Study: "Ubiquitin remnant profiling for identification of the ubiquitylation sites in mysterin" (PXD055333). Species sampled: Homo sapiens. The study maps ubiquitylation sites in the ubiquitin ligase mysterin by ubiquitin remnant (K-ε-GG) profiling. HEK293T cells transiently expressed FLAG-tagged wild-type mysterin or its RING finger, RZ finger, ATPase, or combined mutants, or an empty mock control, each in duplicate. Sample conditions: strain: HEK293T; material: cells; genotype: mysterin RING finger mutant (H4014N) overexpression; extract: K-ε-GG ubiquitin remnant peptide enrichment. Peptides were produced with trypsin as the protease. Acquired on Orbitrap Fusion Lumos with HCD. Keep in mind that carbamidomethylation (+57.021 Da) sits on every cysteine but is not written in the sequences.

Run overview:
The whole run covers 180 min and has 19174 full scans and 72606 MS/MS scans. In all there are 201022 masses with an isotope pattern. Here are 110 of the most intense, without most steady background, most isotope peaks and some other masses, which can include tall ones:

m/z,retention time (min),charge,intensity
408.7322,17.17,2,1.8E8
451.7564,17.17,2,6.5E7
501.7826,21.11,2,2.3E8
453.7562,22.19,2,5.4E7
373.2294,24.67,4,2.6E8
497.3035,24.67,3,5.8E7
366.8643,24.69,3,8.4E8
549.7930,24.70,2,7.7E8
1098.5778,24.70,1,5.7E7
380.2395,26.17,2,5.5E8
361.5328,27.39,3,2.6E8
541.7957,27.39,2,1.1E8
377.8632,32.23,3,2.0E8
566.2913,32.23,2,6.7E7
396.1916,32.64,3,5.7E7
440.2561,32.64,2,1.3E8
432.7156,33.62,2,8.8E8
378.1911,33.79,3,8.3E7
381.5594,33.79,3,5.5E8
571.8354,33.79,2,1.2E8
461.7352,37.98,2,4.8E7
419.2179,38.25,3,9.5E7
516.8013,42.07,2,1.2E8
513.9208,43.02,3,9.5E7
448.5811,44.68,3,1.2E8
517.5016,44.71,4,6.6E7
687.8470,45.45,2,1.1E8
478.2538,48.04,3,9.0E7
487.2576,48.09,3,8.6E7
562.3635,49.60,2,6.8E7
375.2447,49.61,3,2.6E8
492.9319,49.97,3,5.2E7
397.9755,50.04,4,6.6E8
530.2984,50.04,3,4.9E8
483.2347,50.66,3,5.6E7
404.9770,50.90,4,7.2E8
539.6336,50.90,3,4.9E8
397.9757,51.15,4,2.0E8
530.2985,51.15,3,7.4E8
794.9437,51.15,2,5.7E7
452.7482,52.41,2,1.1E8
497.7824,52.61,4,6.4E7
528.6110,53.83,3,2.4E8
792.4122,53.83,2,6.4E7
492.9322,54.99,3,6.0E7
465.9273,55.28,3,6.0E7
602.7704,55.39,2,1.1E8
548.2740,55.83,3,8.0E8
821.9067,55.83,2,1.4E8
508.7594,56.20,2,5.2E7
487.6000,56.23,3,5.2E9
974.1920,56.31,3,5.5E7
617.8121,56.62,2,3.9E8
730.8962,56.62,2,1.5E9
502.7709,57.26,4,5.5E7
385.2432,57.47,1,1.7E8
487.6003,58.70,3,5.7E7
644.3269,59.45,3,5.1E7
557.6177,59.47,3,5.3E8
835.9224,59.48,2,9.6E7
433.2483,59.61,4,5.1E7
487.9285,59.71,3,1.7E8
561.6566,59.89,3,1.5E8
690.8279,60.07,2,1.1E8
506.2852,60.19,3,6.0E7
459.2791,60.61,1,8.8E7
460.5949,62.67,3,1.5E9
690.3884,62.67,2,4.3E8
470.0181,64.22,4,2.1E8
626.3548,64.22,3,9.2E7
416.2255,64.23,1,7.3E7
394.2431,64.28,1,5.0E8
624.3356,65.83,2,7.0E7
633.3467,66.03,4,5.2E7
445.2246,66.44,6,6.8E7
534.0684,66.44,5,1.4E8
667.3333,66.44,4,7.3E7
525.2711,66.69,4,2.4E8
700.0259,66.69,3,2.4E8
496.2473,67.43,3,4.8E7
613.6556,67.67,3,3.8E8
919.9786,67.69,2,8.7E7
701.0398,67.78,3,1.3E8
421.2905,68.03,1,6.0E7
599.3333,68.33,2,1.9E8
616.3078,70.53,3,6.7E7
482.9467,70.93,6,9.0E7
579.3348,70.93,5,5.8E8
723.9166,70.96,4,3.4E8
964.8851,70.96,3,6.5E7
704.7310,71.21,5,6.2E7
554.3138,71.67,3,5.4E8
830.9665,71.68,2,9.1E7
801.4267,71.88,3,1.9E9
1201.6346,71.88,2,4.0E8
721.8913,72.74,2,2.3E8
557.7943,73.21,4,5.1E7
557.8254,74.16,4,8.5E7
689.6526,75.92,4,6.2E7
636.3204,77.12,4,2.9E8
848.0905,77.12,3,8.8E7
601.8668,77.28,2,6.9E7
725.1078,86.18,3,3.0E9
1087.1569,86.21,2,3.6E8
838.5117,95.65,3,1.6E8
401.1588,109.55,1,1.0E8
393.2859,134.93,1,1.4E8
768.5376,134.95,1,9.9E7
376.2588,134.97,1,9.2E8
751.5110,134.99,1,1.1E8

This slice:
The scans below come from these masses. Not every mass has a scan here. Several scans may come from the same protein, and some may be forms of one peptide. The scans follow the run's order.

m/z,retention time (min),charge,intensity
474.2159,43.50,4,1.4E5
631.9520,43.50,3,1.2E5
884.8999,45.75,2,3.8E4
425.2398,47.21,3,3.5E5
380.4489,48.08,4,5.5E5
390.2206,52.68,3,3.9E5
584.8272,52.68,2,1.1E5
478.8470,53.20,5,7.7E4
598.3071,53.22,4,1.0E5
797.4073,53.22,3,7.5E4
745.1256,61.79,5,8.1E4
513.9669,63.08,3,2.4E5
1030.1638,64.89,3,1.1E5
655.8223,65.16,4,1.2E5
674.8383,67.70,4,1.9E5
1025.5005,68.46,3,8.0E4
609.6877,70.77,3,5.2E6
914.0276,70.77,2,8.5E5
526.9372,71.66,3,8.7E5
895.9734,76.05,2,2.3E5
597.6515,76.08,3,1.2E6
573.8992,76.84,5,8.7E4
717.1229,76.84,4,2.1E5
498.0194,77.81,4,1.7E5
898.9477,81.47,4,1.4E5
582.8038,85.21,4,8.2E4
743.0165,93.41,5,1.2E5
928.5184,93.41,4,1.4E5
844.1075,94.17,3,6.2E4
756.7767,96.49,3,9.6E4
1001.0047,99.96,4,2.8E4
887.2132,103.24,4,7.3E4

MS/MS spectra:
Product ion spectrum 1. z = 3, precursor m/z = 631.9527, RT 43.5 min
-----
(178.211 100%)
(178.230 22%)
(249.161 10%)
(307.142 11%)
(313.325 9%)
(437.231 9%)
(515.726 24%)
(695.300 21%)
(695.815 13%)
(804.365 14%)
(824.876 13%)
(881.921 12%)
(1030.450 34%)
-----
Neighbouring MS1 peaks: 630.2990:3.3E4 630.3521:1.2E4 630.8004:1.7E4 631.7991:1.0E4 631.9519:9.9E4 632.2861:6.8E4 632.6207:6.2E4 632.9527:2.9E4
Peak assignments: 307.14: y2, 804.37: y6, 1030.45: y8, 515.73: y8^2, 824.88: y12^2, 881.92: y13^2, 695.30: y11-NH3^2
Assignment: MNK[+114.0429]QTFPEHCSLCK
Confidence: 90%
From: General transcription factor 3C polypeptide 4 (GTF3C4, Q9UKN8)

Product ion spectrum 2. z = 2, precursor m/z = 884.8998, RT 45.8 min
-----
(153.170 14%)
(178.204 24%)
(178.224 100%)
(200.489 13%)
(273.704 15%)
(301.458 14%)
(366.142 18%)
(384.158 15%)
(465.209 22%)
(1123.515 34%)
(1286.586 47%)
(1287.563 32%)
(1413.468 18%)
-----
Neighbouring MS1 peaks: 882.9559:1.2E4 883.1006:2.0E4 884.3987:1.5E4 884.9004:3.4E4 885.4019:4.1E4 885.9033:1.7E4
Peak assignments: 1123.52: y9, 1286.59: y10, 384.16: b4, 366.14: b4-H2O, 465.21: b5-H2O
Assignment: [-17.0265]-QNGTVYTCSSDGK[+114.0429]VR
Confidence: 60%
Alternative assignments: something unlisted 40%
From: General transcription factor 3C polypeptide 4 (GTF3C4, Q9UKN8), if the peptide is right

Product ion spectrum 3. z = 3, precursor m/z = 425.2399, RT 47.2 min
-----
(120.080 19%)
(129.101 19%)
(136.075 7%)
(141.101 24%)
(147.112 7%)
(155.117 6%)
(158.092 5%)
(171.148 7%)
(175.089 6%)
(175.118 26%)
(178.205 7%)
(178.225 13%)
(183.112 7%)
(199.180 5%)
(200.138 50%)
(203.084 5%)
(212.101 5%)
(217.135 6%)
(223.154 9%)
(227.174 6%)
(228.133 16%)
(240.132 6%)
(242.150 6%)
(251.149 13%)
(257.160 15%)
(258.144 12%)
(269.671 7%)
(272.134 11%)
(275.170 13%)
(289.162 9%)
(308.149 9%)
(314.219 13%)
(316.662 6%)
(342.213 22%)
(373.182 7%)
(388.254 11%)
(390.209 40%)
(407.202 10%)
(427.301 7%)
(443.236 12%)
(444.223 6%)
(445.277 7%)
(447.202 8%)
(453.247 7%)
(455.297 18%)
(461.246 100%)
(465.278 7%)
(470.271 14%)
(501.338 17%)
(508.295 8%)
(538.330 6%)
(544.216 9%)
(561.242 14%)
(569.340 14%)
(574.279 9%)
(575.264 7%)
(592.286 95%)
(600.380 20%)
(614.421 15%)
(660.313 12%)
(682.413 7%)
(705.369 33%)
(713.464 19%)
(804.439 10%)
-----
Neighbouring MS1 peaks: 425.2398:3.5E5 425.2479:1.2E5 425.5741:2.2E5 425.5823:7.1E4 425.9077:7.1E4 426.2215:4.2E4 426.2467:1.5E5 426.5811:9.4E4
Peak assignments: 175.12: y1, 289.16: y2, 390.21: y3, 461.25: y4, 592.29: y5, 705.37: y6, 804.44: y7, 228.13: b2, 470.27: b3, 569.34: b4, 158.09: y1-NH3, 272.13: y2-NH3, 373.18: y3-NH3, 443.24: y4-H2O, 444.22: y4-NH3, 574.28: y5-H2O, 575.26: y5-NH3, 453.25: b3-NH3, 200.14: a2, 175.09: internal MA-CO, 203.08: internal MA, 314.22: internal K[+114.0429]V-CO, 342.21: internal K[+114.0429]V, 455.30: internal IK[+114.0429]V
Assignment: NIK[+114.0429]VIMATNR
Confidence: 50%
Alternative assignments: NIK[+114.0429]VLMATNR 50%
Mass alone cannot separate the I and L versions.
From: 26S proteasome regulatory subunit 8 (PSMC5, P62195) (or a close relative)

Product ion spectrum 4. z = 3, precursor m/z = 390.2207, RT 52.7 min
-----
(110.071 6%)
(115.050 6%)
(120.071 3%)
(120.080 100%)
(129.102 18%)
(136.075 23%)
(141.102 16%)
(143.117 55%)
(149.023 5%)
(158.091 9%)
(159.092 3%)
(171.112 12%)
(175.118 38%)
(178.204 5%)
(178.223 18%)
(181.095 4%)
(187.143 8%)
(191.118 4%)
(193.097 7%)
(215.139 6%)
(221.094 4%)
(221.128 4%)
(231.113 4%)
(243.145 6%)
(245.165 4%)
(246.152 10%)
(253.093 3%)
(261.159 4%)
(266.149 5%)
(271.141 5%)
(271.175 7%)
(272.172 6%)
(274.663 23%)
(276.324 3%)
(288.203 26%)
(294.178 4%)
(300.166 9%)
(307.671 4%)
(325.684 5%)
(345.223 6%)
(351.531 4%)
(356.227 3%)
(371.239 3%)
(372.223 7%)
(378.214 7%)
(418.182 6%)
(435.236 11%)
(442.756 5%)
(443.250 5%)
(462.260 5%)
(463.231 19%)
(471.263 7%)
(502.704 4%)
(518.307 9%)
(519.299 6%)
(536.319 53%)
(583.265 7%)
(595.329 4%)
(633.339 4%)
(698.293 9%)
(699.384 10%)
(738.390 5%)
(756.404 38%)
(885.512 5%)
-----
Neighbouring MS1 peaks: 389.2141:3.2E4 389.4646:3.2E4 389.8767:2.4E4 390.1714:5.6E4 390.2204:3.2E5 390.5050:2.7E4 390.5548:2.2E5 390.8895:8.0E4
Peak assignments: 175.12: y1, 288.20: y2, 536.32: y4, 699.38: y5, 756.40: y6, 171.11: b2, 633.34: b5, 158.09: y1-NH3, 271.18: y2-NH3, 371.24: y3-H2O, 372.22: y3-NH3, 518.31: y4-H2O, 738.39: y6-H2O, 143.12: a2, 187.14: internal TL-CO, 193.10: internal GY-CO, 215.14: internal TL, 221.09: internal GY, 272.17: internal K[+114.0429]G-CO, 300.17: internal K[+114.0429]G, 463.23: internal K[+114.0429]GY, 120.08: imm(F), 136.08: imm(Y)
Assignment: AVK[+114.0429]GYFTLR
Confidence: 99%
From: General transcription factor 3C polypeptide 4 (GTF3C4, Q9UKN8)

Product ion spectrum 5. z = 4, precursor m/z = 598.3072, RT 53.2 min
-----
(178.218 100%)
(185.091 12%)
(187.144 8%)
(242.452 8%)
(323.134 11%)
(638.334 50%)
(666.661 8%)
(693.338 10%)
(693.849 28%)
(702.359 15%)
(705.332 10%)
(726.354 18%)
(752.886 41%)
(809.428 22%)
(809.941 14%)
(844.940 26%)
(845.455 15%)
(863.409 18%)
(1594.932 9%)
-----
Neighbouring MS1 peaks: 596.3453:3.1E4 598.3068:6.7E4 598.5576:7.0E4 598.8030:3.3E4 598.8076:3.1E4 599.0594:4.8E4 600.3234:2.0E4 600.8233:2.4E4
Peak assignments: 726.35: y6, 863.41: y7, 638.33: y10^2, 702.36: y11^2, 752.89: y12^2, 809.43: y13^2, 844.94: y14^2, 693.85: y11-NH3^2
Assignment: ETQETLALTQGK[+114.0429]LHEVGHER
Confidence: 90%
From: Liprin-alpha-1 (PPFIA1, Q13136)

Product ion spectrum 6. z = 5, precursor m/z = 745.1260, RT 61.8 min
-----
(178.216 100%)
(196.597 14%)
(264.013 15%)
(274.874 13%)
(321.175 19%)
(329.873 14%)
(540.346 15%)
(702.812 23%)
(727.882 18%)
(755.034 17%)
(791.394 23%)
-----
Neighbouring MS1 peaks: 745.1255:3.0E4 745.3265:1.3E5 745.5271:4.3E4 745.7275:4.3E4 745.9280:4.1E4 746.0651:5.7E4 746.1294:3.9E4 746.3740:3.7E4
Peak assignments: 321.18: y3, 702.81: y13^2, 540.35: b4, 791.39: b13^2
Assignment: K[+114.0429]IALESEGRPEEQMESDNCSGGDDDWTHLSSK
Confidence: 60%
Alternative assignments: something unlisted 40%
From: Sequestosome-1 (SQSTM1, Q13501), if the peptide is right

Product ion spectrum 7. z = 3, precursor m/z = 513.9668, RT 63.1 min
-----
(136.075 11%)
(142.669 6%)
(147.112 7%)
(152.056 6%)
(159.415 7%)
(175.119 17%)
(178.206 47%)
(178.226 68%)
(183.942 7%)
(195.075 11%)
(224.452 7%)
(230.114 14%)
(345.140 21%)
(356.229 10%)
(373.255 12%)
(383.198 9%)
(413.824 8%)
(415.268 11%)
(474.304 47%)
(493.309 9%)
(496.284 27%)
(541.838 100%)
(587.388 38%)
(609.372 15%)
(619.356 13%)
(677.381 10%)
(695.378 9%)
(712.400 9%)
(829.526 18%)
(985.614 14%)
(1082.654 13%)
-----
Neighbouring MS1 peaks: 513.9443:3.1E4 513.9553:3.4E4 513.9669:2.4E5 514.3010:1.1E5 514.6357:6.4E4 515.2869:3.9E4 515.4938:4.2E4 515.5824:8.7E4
Peak assignments: 175.12: y1, 373.26: y3, 474.30: y4, 587.39: y5, 829.53: y6, 415.27: y6^2, 985.61: y8, 493.31: y8^2, 541.84: y9^2, 230.11: b2, 345.14: b3, 356.23: y3-NH3, 496.28: internal PGVK[+114.0429], 609.37: internal PGVK[+114.0429]L
Assignment: TQDLPGVK[+114.0429]LTVVR
Confidence: 99%
From: Small ribosomal subunit protein uS12m (MRPS12, O15235)

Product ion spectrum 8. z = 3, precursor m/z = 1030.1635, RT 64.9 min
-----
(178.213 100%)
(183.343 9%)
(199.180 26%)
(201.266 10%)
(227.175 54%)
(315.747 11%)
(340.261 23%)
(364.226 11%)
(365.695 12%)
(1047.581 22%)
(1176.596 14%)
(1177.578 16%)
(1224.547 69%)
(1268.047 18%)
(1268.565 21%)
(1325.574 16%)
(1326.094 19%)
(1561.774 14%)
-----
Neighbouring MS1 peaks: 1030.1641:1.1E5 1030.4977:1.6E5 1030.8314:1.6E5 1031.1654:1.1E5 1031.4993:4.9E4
Peak assignments: 1047.58: y9, 1561.77: y13, 1224.55: y22^2, 1268.05: y23^2, 1325.57: y24^2, 227.18: b2, 340.26: b3, 199.18: a2
Assignment: ILLVDSPGMGNADDEQQEEGTSSK[+114.0429]QVVK
Confidence: 80%
Alternative assignments: ILLVDSPGMGNADDEQQEEGTSSKQVVK[+114.0429] 5%
The peaks do not settle the modification site.
From: General transcription factor 3C polypeptide 4 (GTF3C4, Q9UKN8)

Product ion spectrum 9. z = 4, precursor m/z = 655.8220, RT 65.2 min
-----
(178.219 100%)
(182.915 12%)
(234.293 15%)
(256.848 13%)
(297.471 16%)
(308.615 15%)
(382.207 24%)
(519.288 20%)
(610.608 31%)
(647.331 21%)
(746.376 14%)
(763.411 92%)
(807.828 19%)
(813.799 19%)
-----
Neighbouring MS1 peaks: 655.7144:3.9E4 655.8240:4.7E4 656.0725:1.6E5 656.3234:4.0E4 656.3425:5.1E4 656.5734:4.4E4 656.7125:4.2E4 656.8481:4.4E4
Peak assignments: 519.29: y4, 763.41: y6, 382.21: y6^2, 746.38: y6-NH3, 807.83: b12-NH3^2
Assignment: QTFPEHCSLCK[+114.0429]EILPFTDRK
Confidence: 60%
Alternative assignments: something unlisted 40%
From: General transcription factor 3C polypeptide 4 (GTF3C4, Q9UKN8), if the peptide is right

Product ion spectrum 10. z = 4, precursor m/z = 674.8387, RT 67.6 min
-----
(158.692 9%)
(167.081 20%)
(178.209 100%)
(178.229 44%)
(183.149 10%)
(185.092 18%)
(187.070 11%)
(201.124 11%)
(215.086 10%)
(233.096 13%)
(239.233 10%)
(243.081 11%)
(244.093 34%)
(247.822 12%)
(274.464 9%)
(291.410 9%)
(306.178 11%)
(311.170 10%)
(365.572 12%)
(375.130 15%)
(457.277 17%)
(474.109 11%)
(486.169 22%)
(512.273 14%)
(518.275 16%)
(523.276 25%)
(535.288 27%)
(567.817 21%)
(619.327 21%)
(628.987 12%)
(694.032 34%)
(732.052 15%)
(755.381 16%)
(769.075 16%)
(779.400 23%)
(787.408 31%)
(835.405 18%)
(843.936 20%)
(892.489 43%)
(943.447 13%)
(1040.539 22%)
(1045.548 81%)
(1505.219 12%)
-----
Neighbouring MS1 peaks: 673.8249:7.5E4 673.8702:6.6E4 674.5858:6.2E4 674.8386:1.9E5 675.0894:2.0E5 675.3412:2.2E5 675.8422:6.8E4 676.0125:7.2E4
Peak assignments: 535.29: y4, 835.41: y6, 1045.55: y8, 523.28: y8^2, 1040.54: y16^2, 694.03: y16^3, 243.08: b2-H2O, 486.17: b4-H2O, 233.10: a2, 375.13: internal MDQ
Assignment: EMDQLPVHSIK[+114.0429]CVPLYHPYQK
Confidence: 60%
Alternative assignments: something unlisted 40%
From: General transcription factor 3C polypeptide 4 (GTF3C4, Q9UKN8), if the peptide is right

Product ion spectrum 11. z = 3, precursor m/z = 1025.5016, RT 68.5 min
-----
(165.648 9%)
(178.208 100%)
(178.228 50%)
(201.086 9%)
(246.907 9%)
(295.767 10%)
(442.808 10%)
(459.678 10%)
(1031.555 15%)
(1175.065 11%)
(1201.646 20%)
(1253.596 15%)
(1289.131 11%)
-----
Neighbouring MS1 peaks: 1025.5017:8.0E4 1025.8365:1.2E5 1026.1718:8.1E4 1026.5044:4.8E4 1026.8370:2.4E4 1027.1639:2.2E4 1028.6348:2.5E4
Peak assignments: 1031.56: y9, 1201.65: y11, 1175.07: y22^2, 201.09: b2
Assignment: EALGQAGVSETDNSSQDALGLSK[+114.0429]LGGQAEK
Confidence: 45%
Alternative assignments: EALGQAGVSETDNSSQDALGLSKLGGQAEK[+114.0429] 15%; something unlisted 40%
The peaks do not settle the modification site.
From: Liprin-alpha-1 (PPFIA1, Q13136), if the peptide is right

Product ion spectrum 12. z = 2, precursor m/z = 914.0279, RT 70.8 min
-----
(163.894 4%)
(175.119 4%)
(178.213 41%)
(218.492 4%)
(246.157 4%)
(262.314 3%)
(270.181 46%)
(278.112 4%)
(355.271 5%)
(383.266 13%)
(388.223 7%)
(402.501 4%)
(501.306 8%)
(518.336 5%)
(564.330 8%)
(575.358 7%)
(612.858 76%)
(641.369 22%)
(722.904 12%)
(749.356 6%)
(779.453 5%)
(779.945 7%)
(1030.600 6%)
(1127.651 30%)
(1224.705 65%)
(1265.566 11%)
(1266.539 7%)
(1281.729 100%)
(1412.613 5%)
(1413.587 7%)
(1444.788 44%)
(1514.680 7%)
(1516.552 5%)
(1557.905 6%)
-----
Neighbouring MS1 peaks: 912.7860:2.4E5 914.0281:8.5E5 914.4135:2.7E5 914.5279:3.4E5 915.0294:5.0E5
Peak assignments: 175.12: y1, 246.16: y2, 1030.60: y9, 1127.65: y10, 564.33: y10^2, 1224.71: y11, 612.86: y11^2, 1281.73: y12, 641.37: y12^2, 1444.79: y13, 722.90: y13^2, 270.18: b3, 383.27: b4, 355.27: a4
Assignment: GVLLYGPPGTGK[+114.0429]TLLAR
Confidence: 99%
From: 26S proteasome regulatory subunit 8 (PSMC5, P62195)

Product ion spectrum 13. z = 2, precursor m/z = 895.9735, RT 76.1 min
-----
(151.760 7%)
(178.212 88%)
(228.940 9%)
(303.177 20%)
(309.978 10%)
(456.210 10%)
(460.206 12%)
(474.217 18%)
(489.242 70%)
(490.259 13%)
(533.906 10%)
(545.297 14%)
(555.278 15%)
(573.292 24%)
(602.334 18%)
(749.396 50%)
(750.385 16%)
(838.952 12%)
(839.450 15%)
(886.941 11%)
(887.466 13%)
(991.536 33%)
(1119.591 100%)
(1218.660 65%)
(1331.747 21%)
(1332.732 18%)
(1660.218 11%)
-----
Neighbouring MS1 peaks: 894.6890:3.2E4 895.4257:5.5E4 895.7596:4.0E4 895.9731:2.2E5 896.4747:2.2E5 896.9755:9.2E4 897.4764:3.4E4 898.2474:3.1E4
Peak assignments: 303.18: y3, 489.24: y5, 602.33: y6, 749.40: y7, 991.54: y8, 1119.59: y9, 1218.66: y10, 1331.75: y11, 460.21: b5, 573.29: b6, 555.28: b6-H2O, 545.30: a6, 887.47: p-NH3^2
Assignment: VSGSELVQK[+114.0429]FIGEGAR
Confidence: 99%
From: 26S proteasome regulatory subunit 8 (PSMC5, P62195)

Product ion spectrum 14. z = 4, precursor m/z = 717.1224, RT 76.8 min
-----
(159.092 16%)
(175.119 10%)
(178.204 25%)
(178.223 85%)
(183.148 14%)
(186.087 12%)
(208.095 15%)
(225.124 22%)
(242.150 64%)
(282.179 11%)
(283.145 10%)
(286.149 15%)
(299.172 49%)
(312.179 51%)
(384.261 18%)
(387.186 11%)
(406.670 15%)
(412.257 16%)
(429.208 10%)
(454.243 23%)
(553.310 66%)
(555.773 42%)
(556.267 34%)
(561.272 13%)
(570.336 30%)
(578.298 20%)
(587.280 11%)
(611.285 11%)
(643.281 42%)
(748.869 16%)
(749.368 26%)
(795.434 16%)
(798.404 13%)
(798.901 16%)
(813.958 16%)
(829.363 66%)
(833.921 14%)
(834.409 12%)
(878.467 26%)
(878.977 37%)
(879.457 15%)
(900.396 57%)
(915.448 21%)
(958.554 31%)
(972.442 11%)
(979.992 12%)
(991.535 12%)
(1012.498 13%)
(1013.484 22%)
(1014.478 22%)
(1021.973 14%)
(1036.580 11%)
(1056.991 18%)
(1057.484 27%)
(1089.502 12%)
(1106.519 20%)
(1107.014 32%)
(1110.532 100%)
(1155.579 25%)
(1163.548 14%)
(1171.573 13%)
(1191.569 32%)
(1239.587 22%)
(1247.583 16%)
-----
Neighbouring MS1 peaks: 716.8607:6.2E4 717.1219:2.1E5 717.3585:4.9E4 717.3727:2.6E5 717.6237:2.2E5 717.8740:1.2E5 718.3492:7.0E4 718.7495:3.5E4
Peak assignments: 175.12: y1, 312.18: y2, 186.09: y4^3, 643.28: y5, 829.36: y6, 900.40: y7, 1013.48: y8, 1110.53: y9, 555.77: y9^2, 1239.59: y10, 748.87: y13^2, 798.40: y14^2, 833.92: y15^2, 556.27: y15^3, 915.45: y16^2, 286.15: b2, 454.24: b4, 553.31: b5, 795.43: b6, 1036.58: b8, 813.96: b14^2, 878.47: b15^2, 406.67: y6-NH3^2, 611.29: y10-H2O^2, 242.15: internal LQ, 387.19: internal SGLE, 159.09: imm(W), 749.37: y13^2+i, 798.90: y14^2+i, 1014.48: y8+i
Assignment: REPAVK[+114.0429]LQYAVSGLEPLAWSEDHR
Confidence: 99%
From: General transcription factor 3C polypeptide 4 (GTF3C4, Q9UKN8)

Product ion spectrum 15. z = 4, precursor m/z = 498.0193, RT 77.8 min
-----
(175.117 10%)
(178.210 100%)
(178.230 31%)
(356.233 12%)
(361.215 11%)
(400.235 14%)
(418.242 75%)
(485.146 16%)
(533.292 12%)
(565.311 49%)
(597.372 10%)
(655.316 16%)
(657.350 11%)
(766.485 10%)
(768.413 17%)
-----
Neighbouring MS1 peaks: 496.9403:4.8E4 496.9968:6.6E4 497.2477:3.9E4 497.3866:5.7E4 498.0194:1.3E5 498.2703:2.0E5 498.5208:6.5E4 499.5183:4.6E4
Peak assignments: 175.12: y1, 361.22: y3, 418.24: y4, 565.31: y5, 655.32: b5, 768.41: b6, 400.24: y4-H2O, 597.37: internal QLIK[+114.0429]
Assignment: FEHQLIK[+114.0429]LSDVFGSVR
Confidence: 90%
From: General transcription factor 3C polypeptide 4 (GTF3C4, Q9UKN8)

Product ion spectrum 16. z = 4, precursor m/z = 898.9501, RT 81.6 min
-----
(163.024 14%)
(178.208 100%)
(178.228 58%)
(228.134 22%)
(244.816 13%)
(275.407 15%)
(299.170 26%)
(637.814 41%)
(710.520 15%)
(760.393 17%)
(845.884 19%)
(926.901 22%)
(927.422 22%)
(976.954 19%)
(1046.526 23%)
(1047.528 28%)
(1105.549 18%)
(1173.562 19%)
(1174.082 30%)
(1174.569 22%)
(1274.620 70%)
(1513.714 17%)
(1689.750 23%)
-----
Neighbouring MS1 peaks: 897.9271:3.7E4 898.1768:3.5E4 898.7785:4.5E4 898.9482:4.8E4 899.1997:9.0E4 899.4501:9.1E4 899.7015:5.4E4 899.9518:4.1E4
Peak assignments: 760.39: y6, 1046.53: y9, 1274.62: y11, 637.81: y11^2, 1689.75: y15, 926.90: y16^2, 1173.56: y21^2, 228.13: b2, 299.17: b3, 1047.53: y9+i
Assignment: INAANYASVK[+114.0429]TPALIVYGDQDPMGQTSFEHLK
Confidence: 90%
From: Putative protein-lysine deacylase ABHD14B (ABHD14B, Q96IU4)

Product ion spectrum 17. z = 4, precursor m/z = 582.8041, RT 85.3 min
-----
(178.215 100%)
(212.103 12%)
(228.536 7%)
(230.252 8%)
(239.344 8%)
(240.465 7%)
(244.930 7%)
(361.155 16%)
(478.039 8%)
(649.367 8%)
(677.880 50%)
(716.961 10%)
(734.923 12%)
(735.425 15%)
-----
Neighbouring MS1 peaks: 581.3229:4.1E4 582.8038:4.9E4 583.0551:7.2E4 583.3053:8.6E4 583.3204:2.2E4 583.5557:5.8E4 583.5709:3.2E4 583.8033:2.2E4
Peak assignments: 649.37: y10^2, 677.88: y11^2, 361.16: b3
Assignment: CSLLEEELGATHK[+114.0429]ELMILK
Confidence: 50%
Alternative assignments: CSLLEEELGATHKELMILK[+114.0429] 10%; something unlisted 40%
The peaks do not settle the modification site.
From: Liprin-alpha-1 (PPFIA1, Q13136), if the peptide is right

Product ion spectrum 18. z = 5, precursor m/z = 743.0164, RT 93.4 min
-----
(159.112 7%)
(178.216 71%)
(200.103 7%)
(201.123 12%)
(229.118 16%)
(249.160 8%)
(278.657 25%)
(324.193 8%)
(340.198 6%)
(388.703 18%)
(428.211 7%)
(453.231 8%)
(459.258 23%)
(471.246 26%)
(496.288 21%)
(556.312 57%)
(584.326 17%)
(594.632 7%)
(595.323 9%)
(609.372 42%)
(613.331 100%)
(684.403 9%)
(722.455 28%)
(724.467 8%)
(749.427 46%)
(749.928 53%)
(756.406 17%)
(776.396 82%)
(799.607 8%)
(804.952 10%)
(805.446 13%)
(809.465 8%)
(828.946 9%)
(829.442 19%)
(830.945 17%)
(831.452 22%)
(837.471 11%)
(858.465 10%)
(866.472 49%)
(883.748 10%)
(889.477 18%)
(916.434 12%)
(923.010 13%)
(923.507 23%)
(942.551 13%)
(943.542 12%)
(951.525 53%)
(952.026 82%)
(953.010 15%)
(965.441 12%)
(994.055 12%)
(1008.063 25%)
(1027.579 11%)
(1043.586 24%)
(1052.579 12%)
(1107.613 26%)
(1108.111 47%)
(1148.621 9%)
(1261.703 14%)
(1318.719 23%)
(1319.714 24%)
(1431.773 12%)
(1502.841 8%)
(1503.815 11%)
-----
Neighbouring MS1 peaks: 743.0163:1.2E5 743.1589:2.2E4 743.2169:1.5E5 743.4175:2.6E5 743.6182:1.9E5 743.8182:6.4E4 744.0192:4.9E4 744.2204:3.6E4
Peak assignments: 459.26: y5, 556.31: y6, 278.66: y6^2, 613.33: y7, 776.40: y8, 388.70: y8^2, 889.48: y9, 749.43: y14^2, 684.40: y20^3, 229.12: b2, 471.25: b4, 584.33: b5, 830.95: b14^2, 866.47: b15^2, 923.01: b16^2, 951.53: b17^2, 1008.06: b18^2, 1043.59: b19^2, 1107.61: b20^2, 1052.58: b28^3, 595.32: y7-H2O, 804.95: y15-NH3^2, 324.19: b3-H2O, 453.23: b4-H2O, 1027.58: b9-H2O, 201.12: a2, 200.10: internal AQ, 340.20: internal PK[+114.0429], 496.29: internal PK[+114.0429]GV, 609.37: internal PK[+114.0429]GVL, 722.46: internal PK[+114.0429]GVLL, 749.93: y14^2+i, 831.45: b14^2+i, 923.51: b16^2+i, 952.03: b17^2+i, 1108.11: b20^2+i
Assignment: EVIELPVKHPELFEALGIAQPK[+114.0429]GVLLYGPPGTGK
Confidence: 90%
From: 26S proteasome regulatory subunit 8 (PSMC5, P62195)

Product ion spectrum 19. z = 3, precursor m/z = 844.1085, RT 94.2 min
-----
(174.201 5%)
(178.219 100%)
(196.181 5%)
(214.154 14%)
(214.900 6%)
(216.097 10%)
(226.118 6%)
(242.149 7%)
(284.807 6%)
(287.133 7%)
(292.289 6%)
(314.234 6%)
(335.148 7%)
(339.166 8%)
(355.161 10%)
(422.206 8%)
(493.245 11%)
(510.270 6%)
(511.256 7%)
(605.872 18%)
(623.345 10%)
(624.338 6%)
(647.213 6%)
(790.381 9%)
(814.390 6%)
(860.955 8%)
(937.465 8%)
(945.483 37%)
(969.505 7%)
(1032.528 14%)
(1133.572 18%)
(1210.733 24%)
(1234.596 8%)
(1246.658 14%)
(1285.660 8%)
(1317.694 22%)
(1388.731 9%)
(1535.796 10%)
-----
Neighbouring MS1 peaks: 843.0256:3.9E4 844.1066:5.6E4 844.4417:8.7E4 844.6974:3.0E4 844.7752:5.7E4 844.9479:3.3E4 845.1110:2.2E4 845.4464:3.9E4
Peak assignments: 335.15: y2, 790.38: y6, 1032.53: y7, 1133.57: y8, 1246.66: y9, 1317.69: y10, 1388.73: y11, 1535.80: y12, 945.48: y15^2, 242.15: b2, 339.17: b3-NH3, 510.27: b5-H2O, 511.26: b5-NH3, 623.35: b6-H2O, 624.34: b6-NH3, 214.15: a2, 216.10: internal NT, 226.12: internal PQ, 287.13: internal NTA, 355.16: internal PQE
Assignment: QLNTALPQEFAALTK[+114.0429]ELNVCR
Confidence: 99%
From: Liprin-alpha-1 (PPFIA1, Q13136)

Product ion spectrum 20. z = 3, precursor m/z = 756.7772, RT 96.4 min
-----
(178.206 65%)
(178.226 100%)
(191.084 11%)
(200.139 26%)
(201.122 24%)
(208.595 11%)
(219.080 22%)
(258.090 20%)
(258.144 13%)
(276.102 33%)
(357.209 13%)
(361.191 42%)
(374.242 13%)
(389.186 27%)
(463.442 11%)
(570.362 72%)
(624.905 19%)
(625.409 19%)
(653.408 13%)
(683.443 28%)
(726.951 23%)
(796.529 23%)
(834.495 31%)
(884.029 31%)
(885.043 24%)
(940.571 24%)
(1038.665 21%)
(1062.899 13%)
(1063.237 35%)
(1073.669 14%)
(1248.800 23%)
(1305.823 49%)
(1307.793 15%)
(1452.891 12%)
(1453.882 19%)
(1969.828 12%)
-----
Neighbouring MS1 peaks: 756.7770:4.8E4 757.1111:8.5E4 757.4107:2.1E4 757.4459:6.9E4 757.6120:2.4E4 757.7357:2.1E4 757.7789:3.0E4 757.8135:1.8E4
Peak assignments: 374.24: y3, 570.36: y5, 683.44: y6, 796.53: y7, 1038.67: y8, 1248.80: y10, 624.91: y10^2, 1305.82: y11, 1452.89: y12, 726.95: y12^2, 834.50: y15^2, 884.03: y16^2, 940.57: y17^2, 219.08: b2, 276.10: b3, 389.19: b4, 357.21: y3-NH3, 258.09: b3-H2O, 191.08: a2, 361.19: a4, 258.14: internal SGL, 625.41: y10^2+i, 1453.88: y12+i
Assignment: MSGLIVGSAFGPIK[+114.0429]ILPVNLK
Confidence: 99%
From: General transcription factor 3C polypeptide 4 (GTF3C4, Q9UKN8)

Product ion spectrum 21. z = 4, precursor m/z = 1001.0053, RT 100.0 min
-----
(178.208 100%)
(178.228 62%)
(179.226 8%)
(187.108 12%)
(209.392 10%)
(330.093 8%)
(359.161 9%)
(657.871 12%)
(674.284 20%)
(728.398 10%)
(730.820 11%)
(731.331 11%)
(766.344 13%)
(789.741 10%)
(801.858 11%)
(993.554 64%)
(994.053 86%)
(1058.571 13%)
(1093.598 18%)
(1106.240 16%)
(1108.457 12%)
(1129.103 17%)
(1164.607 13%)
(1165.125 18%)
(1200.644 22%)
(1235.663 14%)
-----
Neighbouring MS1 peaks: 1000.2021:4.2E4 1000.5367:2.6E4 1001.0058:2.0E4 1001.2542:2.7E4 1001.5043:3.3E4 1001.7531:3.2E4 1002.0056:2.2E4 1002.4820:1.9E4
Peak assignments: none
Assignment: no confident match

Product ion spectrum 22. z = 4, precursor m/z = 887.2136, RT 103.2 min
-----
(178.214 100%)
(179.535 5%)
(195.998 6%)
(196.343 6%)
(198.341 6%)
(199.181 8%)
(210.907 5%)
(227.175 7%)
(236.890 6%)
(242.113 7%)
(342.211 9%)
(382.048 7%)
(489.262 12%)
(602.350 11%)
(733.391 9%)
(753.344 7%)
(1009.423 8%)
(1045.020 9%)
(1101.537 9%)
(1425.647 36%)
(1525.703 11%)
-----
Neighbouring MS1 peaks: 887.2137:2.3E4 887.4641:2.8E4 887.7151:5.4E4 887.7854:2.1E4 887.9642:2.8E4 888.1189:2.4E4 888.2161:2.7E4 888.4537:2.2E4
Peak assignments: 489.26: y5, 602.35: y6, 733.39: y7, 1425.65: y13, 227.18: b2, 199.18: a2
Assignment: ILPNK[+114.0429]VDPLVSLMMVEKVPDSTYEMIGGLDK
Confidence: 45%
Alternative assignments: ILPNKVDPLVSLMMVEK[+114.0429]VPDSTYEMIGGLDK 15%; something unlisted 40%
The peaks do not settle the modification site.
From: 26S proteasome regulatory subunit 8 (PSMC5, P62195), if the peptide is right

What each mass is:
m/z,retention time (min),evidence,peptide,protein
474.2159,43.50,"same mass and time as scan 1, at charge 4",MNK[+114.0429]QTFPEHCSLCK,GTF3C4
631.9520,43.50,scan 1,MNK[+114.0429]QTFPEHCSLCK,GTF3C4
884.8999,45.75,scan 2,[-17.0265]-QNGTVYTCSSDGK[+114.0429]VR (uncertain),"GTF3C4, if the peptide is right"
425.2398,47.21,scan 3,NIK[+114.0429]VIMATNR (I or L uncertain),PSMC5 (or a close relative)
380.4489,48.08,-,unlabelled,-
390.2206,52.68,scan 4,AVK[+114.0429]GYFTLR,GTF3C4
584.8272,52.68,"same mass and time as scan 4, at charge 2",AVK[+114.0429]GYFTLR,GTF3C4
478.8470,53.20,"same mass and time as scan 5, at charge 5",ETQETLALTQGK[+114.0429]LHEVGHER,PPFIA1
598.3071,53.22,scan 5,ETQETLALTQGK[+114.0429]LHEVGHER,PPFIA1
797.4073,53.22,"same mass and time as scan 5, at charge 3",ETQETLALTQGK[+114.0429]LHEVGHER,PPFIA1
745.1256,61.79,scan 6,K[+114.0429]IALESEGRPEEQMESDNCSGGDDDWTHLSSK (uncertain),"SQSTM1, if the peptide is right"
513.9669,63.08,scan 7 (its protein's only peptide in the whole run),TQDLPGVK[+114.0429]LTVVR,MRPS12 (rests on one peptide)
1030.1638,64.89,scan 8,ILLVDSPGMGNADDEQQEEGTSSK[+114.0429]QVVK (site uncertain),GTF3C4
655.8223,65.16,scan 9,QTFPEHCSLCK[+114.0429]EILPFTDRK (uncertain),"GTF3C4, if the peptide is right"
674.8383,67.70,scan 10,EMDQLPVHSIK[+114.0429]CVPLYHPYQK (uncertain),"GTF3C4, if the peptide is right"
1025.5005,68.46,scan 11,EALGQAGVSETDNSSQDALGLSK[+114.0429]LGGQAEK (only a guess),"PPFIA1, if the peptide is right"
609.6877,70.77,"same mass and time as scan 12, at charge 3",GVLLYGPPGTGK[+114.0429]TLLAR,PSMC5
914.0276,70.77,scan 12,GVLLYGPPGTGK[+114.0429]TLLAR,PSMC5
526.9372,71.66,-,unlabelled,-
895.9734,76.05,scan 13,VSGSELVQK[+114.0429]FIGEGAR,PSMC5
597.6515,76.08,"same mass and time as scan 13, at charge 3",VSGSELVQK[+114.0429]FIGEGAR,PSMC5
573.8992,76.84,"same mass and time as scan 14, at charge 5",REPAVK[+114.0429]LQYAVSGLEPLAWSEDHR,GTF3C4
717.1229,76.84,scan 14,REPAVK[+114.0429]LQYAVSGLEPLAWSEDHR,GTF3C4
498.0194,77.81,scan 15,FEHQLIK[+114.0429]LSDVFGSVR,GTF3C4
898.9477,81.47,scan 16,INAANYASVK[+114.0429]TPALIVYGDQDPMGQTSFEHLK,ABHD14B
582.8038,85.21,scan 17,CSLLEEELGATHK[+114.0429]ELMILK (only a guess),"PPFIA1, if the peptide is right"
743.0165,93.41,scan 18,EVIELPVKHPELFEALGIAQPK[+114.0429]GVLLYGPPGTGK,PSMC5
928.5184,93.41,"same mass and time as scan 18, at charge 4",EVIELPVKHPELFEALGIAQPK[+114.0429]GVLLYGPPGTGK,PSMC5
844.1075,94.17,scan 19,QLNTALPQEFAALTK[+114.0429]ELNVCR,PPFIA1
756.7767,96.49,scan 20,MSGLIVGSAFGPIK[+114.0429]ILPVNLK,GTF3C4
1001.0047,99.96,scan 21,unlabelled,-
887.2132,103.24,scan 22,ILPNK[+114.0429]VDPLVSLMMVEKVPDSTYEMIGGLDK (only a guess),"PSMC5, if the peptide is right"

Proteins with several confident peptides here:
- Scans 1, 4, 8, 14, 15 and 20: 6 peptides of General transcription factor 3C polypeptide 4 (GTF3C4, Q9UKN8). These scans cover residues 54-77, 328-357, 461-476, 606-633 and 738-751 of its 822 residues. Scans 2, 9 and 10 may belong here too.
- Scans 3, 12, 13 and 18: 4 peptides of 26S proteasome regulatory subunit 8 (PSMC5, P62195). These scans cover residues 163-201, 214-229 and 288-297 of its 406 residues. 1 of the peptides could also come from a close relative. Scan 22 may belong here too.
- Scans 5 and 19: 2 peptides of Liprin-alpha-1 (PPFIA1, Q13136). These scans cover residues 56-75 and 81-101 of its 1202 residues. Scans 11 and 17 may belong here too.